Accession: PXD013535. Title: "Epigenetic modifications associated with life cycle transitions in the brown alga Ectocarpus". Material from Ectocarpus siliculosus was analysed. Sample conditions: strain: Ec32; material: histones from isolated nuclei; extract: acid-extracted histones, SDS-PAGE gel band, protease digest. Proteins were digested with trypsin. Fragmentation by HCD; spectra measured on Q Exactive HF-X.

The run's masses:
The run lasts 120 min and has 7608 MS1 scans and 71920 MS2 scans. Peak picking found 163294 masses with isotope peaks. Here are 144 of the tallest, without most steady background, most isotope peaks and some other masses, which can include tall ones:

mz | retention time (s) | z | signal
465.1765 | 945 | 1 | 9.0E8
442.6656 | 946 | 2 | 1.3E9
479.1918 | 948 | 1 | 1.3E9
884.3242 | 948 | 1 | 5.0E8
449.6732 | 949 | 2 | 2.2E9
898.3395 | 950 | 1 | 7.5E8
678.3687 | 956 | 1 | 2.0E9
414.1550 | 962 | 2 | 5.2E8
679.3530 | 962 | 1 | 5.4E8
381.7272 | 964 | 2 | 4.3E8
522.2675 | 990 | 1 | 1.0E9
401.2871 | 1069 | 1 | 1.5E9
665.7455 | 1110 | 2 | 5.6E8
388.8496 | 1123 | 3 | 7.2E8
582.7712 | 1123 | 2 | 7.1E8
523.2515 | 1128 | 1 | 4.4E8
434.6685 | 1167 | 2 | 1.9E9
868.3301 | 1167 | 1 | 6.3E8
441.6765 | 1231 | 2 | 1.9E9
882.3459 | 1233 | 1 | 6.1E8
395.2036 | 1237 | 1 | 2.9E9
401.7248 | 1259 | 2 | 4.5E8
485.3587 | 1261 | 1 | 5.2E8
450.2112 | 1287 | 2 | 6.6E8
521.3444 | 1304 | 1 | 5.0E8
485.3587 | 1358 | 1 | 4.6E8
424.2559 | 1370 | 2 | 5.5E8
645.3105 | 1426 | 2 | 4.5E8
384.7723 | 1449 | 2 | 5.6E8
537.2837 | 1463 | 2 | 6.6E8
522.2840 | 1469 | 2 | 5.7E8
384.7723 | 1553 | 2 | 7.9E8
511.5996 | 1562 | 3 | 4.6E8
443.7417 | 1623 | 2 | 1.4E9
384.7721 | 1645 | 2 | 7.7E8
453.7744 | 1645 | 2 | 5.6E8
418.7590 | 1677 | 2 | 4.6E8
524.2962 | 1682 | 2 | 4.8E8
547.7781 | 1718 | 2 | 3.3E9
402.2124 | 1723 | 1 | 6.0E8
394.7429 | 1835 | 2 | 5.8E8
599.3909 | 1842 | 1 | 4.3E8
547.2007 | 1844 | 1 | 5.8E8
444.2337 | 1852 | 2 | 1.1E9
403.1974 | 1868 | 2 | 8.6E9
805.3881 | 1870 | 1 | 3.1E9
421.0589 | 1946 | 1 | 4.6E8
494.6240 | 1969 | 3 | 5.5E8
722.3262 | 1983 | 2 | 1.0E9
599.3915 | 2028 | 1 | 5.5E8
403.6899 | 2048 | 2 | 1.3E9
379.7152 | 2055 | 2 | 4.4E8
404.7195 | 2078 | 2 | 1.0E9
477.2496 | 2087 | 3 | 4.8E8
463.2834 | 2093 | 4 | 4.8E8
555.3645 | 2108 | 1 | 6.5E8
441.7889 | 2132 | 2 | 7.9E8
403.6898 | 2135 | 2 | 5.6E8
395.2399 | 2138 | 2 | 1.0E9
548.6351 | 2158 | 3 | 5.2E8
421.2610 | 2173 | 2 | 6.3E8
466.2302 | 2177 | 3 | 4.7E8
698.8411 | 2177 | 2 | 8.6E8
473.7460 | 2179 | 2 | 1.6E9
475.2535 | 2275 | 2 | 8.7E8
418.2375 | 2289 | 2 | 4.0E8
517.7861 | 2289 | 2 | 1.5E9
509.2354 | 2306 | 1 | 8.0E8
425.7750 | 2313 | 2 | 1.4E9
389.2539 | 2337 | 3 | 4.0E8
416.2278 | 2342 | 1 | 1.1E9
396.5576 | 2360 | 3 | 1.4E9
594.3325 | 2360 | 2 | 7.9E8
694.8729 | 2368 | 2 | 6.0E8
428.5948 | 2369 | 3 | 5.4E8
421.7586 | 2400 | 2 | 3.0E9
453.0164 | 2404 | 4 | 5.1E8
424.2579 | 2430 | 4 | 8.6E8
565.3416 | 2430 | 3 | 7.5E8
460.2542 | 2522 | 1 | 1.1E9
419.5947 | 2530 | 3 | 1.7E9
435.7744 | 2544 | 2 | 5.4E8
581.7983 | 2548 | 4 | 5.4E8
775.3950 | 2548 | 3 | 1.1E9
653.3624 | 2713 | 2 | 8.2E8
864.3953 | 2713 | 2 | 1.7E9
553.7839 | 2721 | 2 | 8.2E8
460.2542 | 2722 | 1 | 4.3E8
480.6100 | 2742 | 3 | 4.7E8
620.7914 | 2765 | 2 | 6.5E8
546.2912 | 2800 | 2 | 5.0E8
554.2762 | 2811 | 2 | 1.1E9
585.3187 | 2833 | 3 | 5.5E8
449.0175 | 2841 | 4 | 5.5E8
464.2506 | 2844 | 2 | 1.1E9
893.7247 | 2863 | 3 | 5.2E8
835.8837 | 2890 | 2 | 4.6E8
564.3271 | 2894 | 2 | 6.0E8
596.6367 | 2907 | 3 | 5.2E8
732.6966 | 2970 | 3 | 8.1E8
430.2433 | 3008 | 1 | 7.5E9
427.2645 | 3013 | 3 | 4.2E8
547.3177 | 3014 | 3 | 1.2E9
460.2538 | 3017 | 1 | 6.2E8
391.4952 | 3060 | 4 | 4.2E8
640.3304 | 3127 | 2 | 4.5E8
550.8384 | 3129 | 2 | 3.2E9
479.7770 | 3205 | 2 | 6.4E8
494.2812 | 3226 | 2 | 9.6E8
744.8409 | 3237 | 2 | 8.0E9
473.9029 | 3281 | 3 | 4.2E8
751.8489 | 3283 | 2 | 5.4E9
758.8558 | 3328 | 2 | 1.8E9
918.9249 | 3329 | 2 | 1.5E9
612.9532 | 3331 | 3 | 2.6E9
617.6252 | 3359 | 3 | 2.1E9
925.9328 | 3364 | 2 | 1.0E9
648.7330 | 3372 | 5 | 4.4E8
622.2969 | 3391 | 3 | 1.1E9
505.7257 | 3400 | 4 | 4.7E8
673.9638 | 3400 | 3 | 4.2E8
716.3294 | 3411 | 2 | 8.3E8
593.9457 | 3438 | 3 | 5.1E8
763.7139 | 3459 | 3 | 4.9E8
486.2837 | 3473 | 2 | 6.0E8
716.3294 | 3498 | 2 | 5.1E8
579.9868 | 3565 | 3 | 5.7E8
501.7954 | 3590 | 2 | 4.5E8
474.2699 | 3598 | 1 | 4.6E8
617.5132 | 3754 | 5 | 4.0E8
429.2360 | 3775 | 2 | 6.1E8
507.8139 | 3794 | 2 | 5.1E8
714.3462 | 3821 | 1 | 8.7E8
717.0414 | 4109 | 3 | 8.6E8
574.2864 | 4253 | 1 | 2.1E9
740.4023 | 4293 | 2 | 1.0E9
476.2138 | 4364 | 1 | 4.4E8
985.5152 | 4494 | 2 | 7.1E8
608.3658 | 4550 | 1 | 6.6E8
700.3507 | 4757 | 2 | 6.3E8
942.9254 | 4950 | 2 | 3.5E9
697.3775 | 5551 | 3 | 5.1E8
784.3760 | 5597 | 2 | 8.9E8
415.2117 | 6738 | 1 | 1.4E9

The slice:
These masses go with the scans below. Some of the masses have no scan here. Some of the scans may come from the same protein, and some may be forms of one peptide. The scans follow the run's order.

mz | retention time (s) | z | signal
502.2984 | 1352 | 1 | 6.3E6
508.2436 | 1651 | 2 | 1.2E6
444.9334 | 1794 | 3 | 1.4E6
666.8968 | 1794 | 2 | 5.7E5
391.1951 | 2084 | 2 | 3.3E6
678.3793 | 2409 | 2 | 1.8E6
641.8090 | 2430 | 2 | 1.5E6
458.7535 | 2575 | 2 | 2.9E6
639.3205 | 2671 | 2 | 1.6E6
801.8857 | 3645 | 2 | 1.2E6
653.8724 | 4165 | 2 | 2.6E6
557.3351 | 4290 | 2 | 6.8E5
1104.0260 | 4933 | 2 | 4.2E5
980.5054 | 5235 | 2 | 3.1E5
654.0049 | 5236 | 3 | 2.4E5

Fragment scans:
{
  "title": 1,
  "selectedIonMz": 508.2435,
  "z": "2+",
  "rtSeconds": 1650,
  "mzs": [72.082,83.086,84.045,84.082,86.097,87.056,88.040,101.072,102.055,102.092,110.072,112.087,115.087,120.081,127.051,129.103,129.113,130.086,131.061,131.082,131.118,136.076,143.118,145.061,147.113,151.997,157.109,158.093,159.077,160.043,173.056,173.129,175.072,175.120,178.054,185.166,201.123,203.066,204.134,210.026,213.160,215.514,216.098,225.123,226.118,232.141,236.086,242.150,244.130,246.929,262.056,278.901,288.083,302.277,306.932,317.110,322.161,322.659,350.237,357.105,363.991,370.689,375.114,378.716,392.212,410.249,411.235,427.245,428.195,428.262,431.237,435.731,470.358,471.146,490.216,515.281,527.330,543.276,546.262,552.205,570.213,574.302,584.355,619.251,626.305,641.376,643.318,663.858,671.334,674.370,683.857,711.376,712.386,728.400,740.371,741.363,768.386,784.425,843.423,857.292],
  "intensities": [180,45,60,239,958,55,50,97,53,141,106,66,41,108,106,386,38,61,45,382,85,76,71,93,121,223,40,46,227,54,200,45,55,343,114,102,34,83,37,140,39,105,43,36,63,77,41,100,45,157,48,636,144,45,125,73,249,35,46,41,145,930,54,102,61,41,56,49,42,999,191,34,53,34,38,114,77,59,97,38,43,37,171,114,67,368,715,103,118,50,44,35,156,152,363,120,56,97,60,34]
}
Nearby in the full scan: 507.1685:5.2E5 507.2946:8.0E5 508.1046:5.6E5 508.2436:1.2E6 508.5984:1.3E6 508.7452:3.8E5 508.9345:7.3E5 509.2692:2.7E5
Top hit: GDDSGGVPVGR
Confidence in the match: secure
Protein: Mitochondrial carrier protein, putative (Esi_0023_0186, D8LJ20)
Ion assignments:
72.08  V immonium
88.04  D immonium
112.09  R-NH3 immonium
129.11  R immonium
145.06  a2
157.11  y1-H2O
158.09  y1-NH3
173.06  b2
175.12  y1
232.14  y2
288.08  b3
317.11  internal DSGG
357.11  b4-H2O
375.11  b4
410.25  y4-H2O
411.24  y4-NH3
428.26  y4
471.15  b6-H2O
527.33  y5
570.21  b7-H2O
584.36  y6
641.38  y7
711.38  y8-NH3
728.40  y8
843.42  y9

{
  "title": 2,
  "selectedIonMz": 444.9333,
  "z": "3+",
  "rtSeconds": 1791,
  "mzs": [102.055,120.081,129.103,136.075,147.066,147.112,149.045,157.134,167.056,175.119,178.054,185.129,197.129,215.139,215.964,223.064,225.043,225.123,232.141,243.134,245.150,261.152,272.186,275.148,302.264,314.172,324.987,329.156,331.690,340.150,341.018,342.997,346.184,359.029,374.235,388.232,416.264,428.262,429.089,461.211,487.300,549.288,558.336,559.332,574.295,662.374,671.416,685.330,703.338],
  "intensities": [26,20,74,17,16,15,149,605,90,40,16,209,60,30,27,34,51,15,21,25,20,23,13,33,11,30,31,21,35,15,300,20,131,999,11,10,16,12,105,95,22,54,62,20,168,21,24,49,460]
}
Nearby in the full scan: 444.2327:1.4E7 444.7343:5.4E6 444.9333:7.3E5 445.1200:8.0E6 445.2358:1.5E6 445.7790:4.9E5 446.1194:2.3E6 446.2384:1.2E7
Top hit: SARPHLIAAAVAR
Confidence in the match: probable
Protein: Mitochondrial carrier protein, putative (Esi_0023_0186, D8LJ20)
Ion assignments:
175.12  y1
275.15  b5++
331.69  b6++
388.23  b7++
416.26  y4
487.30  y5
549.29  b5
558.34  y6
662.37  b6
671.42  y7

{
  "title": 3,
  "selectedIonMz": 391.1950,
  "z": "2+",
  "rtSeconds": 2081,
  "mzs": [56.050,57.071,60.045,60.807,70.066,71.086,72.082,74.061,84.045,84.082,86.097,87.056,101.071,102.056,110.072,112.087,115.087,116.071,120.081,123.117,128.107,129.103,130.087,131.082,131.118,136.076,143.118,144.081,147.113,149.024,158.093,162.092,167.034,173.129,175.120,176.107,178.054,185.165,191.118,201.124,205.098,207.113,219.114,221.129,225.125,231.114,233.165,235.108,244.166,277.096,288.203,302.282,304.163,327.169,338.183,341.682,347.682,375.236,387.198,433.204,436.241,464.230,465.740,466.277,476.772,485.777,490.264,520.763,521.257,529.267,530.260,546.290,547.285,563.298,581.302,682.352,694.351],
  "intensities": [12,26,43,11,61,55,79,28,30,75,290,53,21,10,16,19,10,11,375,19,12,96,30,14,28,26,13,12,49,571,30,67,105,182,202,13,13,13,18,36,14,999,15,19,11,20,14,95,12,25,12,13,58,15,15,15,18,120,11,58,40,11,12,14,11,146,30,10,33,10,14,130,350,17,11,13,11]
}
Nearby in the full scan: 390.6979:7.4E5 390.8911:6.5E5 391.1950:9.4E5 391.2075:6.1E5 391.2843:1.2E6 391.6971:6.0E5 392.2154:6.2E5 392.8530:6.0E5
Top hit: SFGDSLR
Confidence in the match: secure
Protein: Mitochondrial carrier protein, putative (Esi_0023_0186, D8LJ20)
Ion assignments:
60.05  a1
86.10  L/I immonium
112.09  R-NH3 immonium
120.08  F immonium
158.09  y1-NH3
173.13  internal SL-CO
175.12  y1
201.12  internal SL
205.10  internal FG
207.11  a2
235.11  b2
288.20  y2
347.68  y6++
375.24  y3
490.26  y4
530.26  y5-NH3
547.29  y5
694.35  y6

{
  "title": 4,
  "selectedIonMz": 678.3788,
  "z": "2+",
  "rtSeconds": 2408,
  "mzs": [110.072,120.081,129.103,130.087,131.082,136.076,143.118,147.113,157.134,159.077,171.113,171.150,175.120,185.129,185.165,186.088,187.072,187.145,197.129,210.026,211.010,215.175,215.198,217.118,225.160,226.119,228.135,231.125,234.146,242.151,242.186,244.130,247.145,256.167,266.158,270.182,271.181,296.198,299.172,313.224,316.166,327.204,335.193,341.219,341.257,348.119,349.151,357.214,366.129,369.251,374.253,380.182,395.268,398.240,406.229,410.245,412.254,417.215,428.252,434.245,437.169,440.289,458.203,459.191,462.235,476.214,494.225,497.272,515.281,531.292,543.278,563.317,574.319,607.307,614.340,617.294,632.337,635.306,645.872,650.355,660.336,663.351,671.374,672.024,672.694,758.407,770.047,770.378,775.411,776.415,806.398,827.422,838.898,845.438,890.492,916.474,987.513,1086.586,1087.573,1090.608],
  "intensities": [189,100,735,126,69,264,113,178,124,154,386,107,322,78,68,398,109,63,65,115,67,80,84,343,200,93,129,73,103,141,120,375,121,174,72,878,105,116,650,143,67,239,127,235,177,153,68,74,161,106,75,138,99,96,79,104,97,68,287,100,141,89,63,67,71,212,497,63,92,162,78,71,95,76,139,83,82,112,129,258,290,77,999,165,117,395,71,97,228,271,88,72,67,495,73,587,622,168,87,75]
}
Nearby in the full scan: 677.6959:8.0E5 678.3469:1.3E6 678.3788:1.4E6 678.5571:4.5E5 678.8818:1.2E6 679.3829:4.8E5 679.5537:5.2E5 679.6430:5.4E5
Top hit: LGVVAASSPPAATSK
Confidence in the match: secure
Protein: Mitochondrial carrier protein, putative (Esi_0023_0186, D8LJ20)
Ion assignments:
129.10  y1-H2O
130.09  y1-NH3
143.12  a2
147.11  y1
171.11  b2
217.12  y2-NH3
226.12  internal AAT-H2O
234.15  y2
242.15  internal VAA
242.19  a3
244.13  internal AAT
256.17  internal GVV
270.18  b3
327.20  internal GVVA
335.19  y3
341.22  internal VVAA
341.26  a4
369.25  b4
406.23  y4
440.29  b5
574.32  y6
671.37  y7
758.41  y8
827.42  y9-H2O
845.44  y9
916.47  y10
987.51  y11
1086.59  y12

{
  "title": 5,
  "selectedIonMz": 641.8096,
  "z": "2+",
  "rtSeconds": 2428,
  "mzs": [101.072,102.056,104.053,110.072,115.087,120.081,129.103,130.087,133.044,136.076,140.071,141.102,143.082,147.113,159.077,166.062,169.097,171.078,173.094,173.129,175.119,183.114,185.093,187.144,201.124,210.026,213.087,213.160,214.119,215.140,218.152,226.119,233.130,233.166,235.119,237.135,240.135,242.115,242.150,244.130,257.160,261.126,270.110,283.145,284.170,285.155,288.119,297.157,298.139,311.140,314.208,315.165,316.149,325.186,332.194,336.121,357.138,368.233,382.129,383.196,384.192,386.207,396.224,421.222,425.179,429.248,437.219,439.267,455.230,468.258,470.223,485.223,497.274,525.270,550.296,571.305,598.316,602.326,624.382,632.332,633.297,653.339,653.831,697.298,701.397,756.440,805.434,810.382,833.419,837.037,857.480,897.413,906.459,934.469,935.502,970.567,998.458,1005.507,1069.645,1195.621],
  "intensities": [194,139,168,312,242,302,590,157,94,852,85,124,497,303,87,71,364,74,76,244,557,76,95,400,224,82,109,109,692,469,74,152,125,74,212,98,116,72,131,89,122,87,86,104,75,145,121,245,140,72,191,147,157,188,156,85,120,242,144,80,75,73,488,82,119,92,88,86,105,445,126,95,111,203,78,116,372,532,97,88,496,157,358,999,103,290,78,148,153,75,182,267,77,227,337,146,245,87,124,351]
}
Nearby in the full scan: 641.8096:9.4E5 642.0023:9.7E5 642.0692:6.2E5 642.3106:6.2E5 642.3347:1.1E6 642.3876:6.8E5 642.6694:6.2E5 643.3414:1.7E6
Top hit: AAAATSIPDM(ox)YR
Confidence in the match: secure
Protein: Mitochondrial carrier protein, putative (Esi_0023_0186, D8LJ20)
Ion assignments:
104.05  M immonium
115.09  a2
136.08  Y immonium
143.08  b2
175.12  y1
214.12  b3
226.12  internal AAT-H2O
244.13  internal AAT
257.16  a4
285.16  b4
315.17  internal AAAT
386.21  b5
421.22  y3-CH4SO
455.23  b6-H2O
485.22  y3
633.30  prec-NH3++
697.30  y5
810.38  y6
833.42  y7-CH4SO
897.41  y7
934.47  y8-CH4SO
998.46  y8
1005.51  y9-CH4SO
Further peaks fit a co-eluting peptide: LSDATLQPYPHVPKSDR, 3+, precursor 642.00. Ions: b2 201.12, b3 316.15, y5 602.33, y6 701.40, y8 935.50, y10 1195.62

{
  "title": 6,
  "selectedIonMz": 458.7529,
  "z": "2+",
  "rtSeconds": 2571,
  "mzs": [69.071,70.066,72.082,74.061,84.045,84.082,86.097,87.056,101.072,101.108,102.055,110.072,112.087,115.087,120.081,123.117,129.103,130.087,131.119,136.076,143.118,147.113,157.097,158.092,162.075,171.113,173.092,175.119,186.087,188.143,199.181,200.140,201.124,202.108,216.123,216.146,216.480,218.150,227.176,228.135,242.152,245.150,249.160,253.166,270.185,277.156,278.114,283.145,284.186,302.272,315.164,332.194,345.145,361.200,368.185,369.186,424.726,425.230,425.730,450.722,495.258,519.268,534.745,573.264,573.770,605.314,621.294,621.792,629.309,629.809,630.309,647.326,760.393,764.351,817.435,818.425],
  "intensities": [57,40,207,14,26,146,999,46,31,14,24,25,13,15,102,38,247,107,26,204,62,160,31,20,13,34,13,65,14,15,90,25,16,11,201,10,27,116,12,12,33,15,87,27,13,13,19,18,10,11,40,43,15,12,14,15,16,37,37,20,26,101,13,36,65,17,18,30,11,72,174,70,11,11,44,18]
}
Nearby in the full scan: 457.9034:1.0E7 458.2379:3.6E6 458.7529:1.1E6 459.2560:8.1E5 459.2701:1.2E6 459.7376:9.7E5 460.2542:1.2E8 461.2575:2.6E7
Top hit: VGLQGTWR
Confidence in the match: secure
Protein: Mitochondrial carrier protein, putative (Esi_0023_0186, D8LJ20)
Ion assignments:
72.08  V immonium
74.06  T immonium
84.05  Q-NH3 immonium
86.10  L/I immonium
101.07  Q immonium
112.09  R-NH3 immonium
129.10  a2
143.12  internal GL-CO
157.10  b2
158.09  y1-NH3
171.11  internal GL
175.12  y1
186.09  internal QG
242.15  internal LQ
270.19  b3
315.16  y5-H2O++
361.20  y2
519.27  y4
629.31  y5-H2O
630.31  y5-NH3
647.33  y5
817.44  y7

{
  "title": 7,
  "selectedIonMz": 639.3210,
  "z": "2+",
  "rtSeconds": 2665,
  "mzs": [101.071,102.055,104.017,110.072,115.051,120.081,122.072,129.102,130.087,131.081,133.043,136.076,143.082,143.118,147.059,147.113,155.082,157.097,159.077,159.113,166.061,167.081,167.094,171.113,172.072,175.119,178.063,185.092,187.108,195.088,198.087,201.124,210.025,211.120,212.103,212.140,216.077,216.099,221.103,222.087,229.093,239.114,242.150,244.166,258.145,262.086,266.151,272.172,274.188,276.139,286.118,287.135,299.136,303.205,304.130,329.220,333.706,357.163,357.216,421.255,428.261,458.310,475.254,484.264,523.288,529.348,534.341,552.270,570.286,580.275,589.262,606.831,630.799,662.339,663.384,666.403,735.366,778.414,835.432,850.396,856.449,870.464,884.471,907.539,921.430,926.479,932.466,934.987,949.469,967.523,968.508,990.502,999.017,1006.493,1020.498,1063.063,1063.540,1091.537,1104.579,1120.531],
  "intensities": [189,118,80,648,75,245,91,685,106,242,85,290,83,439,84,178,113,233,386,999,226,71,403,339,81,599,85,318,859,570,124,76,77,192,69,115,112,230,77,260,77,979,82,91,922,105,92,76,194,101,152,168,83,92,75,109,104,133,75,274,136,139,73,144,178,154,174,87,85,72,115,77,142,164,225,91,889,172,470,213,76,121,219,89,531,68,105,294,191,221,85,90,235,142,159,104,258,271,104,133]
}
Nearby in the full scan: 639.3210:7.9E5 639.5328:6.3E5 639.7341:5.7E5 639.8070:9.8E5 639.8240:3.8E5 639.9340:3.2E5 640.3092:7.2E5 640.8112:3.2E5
Top hit: SVAVADPDGYGVK
Confidence in the match: secure
Protein: VOC domain-containing protein (Esi_0099_0038, D8LU98)
Ion assignments:
129.10  y1-H2O
130.09  y1-NH3
136.08  Y immonium
147.11  y1
159.11  a2
187.11  b2
242.15  internal AVA
258.15  b3
303.21  y3
329.22  a4
357.22  b4
523.29  y5
589.26  internal PDGYGV
735.37  y7
850.40  y8
921.43  y9
1020.50  y10
1091.54  y11
Further peaks fit a co-eluting peptide: TGGGGNGDELFVR, 2+, precursor 639.81. Ions: b2 159.08, y1 175.12, b3 216.10, y2 274.19, y3 421.26, y4 534.34, y5 663.38, y6 778.41, y7 835.43, y8 949.47, y9 1006.49, y11 1120.53

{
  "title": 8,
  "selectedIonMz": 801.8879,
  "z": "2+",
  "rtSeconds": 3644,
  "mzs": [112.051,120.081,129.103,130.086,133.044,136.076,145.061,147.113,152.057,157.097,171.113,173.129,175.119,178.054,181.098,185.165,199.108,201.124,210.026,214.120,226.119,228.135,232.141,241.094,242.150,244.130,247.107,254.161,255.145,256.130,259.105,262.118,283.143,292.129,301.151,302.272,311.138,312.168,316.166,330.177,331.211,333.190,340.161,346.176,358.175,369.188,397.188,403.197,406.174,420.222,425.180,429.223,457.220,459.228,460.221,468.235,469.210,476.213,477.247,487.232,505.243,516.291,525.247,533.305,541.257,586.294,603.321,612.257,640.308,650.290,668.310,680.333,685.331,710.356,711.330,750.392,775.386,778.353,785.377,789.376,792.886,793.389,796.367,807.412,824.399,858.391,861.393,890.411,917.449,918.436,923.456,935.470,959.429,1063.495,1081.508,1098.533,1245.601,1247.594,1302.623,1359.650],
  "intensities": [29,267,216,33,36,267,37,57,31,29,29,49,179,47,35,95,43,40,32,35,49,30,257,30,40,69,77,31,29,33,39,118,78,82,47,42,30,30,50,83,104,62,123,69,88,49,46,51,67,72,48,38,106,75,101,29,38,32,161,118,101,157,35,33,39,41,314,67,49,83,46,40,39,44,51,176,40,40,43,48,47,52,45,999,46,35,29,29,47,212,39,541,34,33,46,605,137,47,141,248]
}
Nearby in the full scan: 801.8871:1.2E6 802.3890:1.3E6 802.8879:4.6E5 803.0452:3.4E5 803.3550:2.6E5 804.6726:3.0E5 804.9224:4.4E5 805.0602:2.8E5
Top hit: SGVGGFYQGFSGQVGR
Confidence in the match: secure
Protein: Mitochondrial carrier protein, putative (Esi_0023_0186, D8LJ20)
Ion assignments:
120.08  F immonium
129.10  internal GV-CO
136.08  Y immonium
145.06  b2
157.10  internal GV
175.12  y1
214.12  internal GVG
226.12  b3-H2O
228.14  internal QV
232.14  y2
244.13  b3
262.12  internal GGF
283.14  b4-H2O
292.13  internal YQ
301.15  b4
311.14  internal FY
330.18  a5
331.21  y3
340.16  b5-H2O
358.18  b5
425.18  internal GGFY
459.23  y9-H2O++
468.24  y9++
477.25  a6
487.23  b6-H2O
505.24  b6
516.29  y5
541.26  y10-NH3++
586.29  y6-NH3
603.32  y6
640.31  a7
650.29  b7-H2O
668.31  b7
680.33  y13++
750.39  y7
778.35  b8-H2O
792.89  prec-H2O++
793.39  prec-H2O++ 13C
796.37  b8
807.41  y8
917.45  y9-H2O
918.44  y9-NH3
935.47  y9
1081.51  y10-NH3
1098.53  y10
1245.60  y11
1302.62  y12
1359.65  y13

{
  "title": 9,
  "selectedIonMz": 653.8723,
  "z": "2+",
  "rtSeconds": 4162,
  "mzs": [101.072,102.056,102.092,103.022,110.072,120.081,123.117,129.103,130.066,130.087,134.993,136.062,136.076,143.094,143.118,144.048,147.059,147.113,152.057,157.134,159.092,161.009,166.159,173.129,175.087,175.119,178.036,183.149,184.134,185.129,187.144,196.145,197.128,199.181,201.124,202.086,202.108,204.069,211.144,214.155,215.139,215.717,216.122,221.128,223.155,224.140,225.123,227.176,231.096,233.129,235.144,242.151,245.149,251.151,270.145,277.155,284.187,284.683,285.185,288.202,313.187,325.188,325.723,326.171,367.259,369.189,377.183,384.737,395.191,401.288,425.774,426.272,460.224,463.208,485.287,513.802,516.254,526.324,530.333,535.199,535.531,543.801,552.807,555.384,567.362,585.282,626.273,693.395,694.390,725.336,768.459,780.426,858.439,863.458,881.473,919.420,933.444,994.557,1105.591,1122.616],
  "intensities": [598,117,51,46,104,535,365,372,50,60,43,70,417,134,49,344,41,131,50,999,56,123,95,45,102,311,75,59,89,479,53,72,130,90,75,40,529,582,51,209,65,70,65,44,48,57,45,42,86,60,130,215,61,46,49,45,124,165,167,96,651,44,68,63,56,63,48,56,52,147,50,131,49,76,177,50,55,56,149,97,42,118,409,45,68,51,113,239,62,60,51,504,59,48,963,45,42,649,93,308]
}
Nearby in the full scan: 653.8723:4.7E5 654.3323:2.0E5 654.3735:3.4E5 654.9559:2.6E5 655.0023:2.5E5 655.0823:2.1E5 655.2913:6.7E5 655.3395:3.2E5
Top hit: AIQLTSYELLR
Confidence in the match: secure
Protein: Mitochondrial carrier protein, putative (Esi_0023_0186, D8LJ20)
Ion assignments:
101.07  Q immonium
102.06  E immonium
136.08  Y immonium
157.13  a2
175.12  y1
185.13  b2
187.14  internal LT-CO
197.13  internal LT-H2O
199.18  internal LL-CO
214.16  internal IQ-CO
215.14  internal LT
227.18  internal LL
242.15  internal IQ
288.20  y2
313.19  b3
401.29  y3
426.27  b4
530.33  y4
552.81  y9-H2O++
693.40  y5
780.43  y6
863.46  y7-H2O
881.47  y7
994.56  y8
1105.59  y9-NH3
1122.62  y9

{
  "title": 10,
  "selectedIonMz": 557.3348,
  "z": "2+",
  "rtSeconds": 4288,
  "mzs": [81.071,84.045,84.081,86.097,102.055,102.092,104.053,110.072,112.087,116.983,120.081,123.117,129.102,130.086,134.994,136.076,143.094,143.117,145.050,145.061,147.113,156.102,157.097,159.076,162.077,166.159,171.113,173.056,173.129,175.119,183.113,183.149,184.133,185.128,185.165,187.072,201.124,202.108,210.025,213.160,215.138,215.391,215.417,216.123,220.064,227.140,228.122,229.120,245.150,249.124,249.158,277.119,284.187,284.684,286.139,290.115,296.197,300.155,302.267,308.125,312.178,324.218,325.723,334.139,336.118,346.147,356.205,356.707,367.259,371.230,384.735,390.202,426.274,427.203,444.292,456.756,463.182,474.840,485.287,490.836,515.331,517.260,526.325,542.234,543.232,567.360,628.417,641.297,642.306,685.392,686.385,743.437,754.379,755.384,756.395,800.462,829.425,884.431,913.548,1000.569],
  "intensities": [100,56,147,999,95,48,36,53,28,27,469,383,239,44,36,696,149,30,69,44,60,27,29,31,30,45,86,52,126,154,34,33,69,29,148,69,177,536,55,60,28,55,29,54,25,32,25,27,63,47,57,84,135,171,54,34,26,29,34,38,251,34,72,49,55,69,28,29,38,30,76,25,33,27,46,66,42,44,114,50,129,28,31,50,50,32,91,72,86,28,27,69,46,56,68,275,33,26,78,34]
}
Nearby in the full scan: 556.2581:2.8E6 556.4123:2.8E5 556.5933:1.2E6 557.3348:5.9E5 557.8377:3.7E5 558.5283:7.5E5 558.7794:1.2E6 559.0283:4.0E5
Top hit: LSIGDIAVVAR
Confidence in the match: secure
Protein: Glutathione S-transferase (GST, D8LK37)
Ion assignments:
86.10  L/I immonium
112.09  R-NH3 immonium
173.13  a2
175.12  y1
183.11  b2-H2O
201.12  b2
286.14  internal IGD
296.20  b3-H2O
300.16  internal DIA
371.23  b4
444.29  y4
515.33  y5
628.42  y6
743.44  y7
800.46  y8
913.55  y9
1000.57  y10

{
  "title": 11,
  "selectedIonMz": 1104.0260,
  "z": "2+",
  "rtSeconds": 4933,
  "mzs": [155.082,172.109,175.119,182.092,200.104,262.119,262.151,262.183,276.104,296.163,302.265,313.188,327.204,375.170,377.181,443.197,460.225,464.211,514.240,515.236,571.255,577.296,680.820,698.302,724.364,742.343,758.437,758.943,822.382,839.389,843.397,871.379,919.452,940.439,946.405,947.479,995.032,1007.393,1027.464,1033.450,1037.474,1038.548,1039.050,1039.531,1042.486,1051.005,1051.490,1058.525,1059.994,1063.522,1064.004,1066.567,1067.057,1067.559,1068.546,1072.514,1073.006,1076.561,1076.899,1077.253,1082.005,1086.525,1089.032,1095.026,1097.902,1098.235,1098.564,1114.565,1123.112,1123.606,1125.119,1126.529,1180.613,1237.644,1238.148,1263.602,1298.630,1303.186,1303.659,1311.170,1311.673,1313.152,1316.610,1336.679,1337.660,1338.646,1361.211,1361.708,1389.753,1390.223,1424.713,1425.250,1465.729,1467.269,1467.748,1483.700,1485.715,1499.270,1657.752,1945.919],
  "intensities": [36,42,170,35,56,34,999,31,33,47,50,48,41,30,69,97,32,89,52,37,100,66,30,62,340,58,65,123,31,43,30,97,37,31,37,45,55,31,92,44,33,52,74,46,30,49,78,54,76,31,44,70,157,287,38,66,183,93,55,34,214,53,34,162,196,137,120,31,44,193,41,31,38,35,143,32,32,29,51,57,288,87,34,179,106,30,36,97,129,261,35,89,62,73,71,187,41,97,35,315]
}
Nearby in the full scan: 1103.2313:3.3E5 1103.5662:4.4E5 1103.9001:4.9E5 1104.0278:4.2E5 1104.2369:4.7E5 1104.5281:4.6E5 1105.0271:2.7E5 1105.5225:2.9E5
Top hit: not identified

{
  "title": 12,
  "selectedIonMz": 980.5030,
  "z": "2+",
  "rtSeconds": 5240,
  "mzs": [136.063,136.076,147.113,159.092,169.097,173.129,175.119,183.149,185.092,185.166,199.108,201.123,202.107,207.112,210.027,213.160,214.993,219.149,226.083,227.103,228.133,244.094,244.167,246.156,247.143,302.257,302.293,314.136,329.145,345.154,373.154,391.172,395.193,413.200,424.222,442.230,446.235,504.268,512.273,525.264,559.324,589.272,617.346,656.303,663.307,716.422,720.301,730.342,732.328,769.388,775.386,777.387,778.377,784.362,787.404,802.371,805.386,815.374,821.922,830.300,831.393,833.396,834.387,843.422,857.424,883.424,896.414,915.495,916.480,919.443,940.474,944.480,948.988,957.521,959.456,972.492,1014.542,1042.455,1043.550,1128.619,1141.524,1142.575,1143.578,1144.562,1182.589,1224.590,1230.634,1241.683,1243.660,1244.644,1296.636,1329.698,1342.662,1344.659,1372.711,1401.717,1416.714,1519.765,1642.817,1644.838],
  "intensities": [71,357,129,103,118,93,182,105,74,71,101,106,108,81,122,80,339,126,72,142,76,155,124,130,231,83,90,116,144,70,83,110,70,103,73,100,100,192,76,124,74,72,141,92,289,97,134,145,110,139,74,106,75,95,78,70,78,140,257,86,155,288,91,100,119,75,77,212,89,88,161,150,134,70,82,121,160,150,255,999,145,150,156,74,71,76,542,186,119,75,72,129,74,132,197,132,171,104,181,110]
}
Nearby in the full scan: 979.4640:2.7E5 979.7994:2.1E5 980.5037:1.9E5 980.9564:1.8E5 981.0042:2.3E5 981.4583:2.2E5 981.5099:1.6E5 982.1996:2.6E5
Top hit: VFAPESVSEVQDILAEAR
Confidence in the match: secure
Protein: FAD linked oxidase domain-containing protein (Esi_0021_0166, D7FR14)
Ion assignments:
175.12  y1
219.15  a2
246.16  y2
247.14  b2
314.14  internal PES
413.20  internal PESV
446.24  y4
559.32  y5
821.92  y15++
857.42  y16++
915.50  y8
1014.54  y9
1143.58  y10
1230.63  y11
1329.70  y12
1401.72  b13
1416.71  y13
1642.82  y15

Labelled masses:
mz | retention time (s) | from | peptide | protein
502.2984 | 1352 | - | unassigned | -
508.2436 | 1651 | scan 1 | GDDSGGVPVGR | Mitochondrial carrier protein, putative (D8LJ20)
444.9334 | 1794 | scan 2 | SARPHLIAAAVAR | Mitochondrial carrier protein, putative (D8LJ20)
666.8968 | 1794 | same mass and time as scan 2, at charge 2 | SARPHLIAAAVAR | Mitochondrial carrier protein, putative (D8LJ20)
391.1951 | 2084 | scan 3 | SFGDSLR | Mitochondrial carrier protein, putative (D8LJ20)
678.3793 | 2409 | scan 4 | LGVVAASSPPAATSK | Mitochondrial carrier protein, putative (D8LJ20)
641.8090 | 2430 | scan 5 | AAAATSIPDM(ox)YR | Mitochondrial carrier protein, putative (D8LJ20)
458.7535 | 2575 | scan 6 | VGLQGTWR | Mitochondrial carrier protein, putative (D8LJ20)
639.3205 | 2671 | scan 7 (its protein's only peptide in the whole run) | SVAVADPDGYGVK | VOC domain-containing protein (D8LU98) (rests on one peptide)
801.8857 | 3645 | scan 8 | SGVGGFYQGFSGQVGR | Mitochondrial carrier protein, putative (D8LJ20)
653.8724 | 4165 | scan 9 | AIQLTSYELLR | Mitochondrial carrier protein, putative (D8LJ20)
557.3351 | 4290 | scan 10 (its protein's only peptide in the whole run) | LSIGDIAVVAR | GST (rests on one peptide)
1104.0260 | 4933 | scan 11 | unassigned | -
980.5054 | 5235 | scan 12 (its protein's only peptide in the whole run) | VFAPESVSEVQDILAEAR | FAD linked oxidase domain-containing protein (D7FR14) (rests on one peptide)
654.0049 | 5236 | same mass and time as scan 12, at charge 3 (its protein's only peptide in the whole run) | VFAPESVSEVQDILAEAR | FAD linked oxidase domain-containing protein (D7FR14) (rests on one peptide)

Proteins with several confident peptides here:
- Scans 1, 2, 3, 4, 5, 6, 8 and 9: 8 peptides of Mitochondrial carrier protein, putative (Esi_0023_0186, D8LJ20). These scans cover residues 33-60, 82-93, 177-192, 198-208, 227-237 and 336-350 of its 355 residues.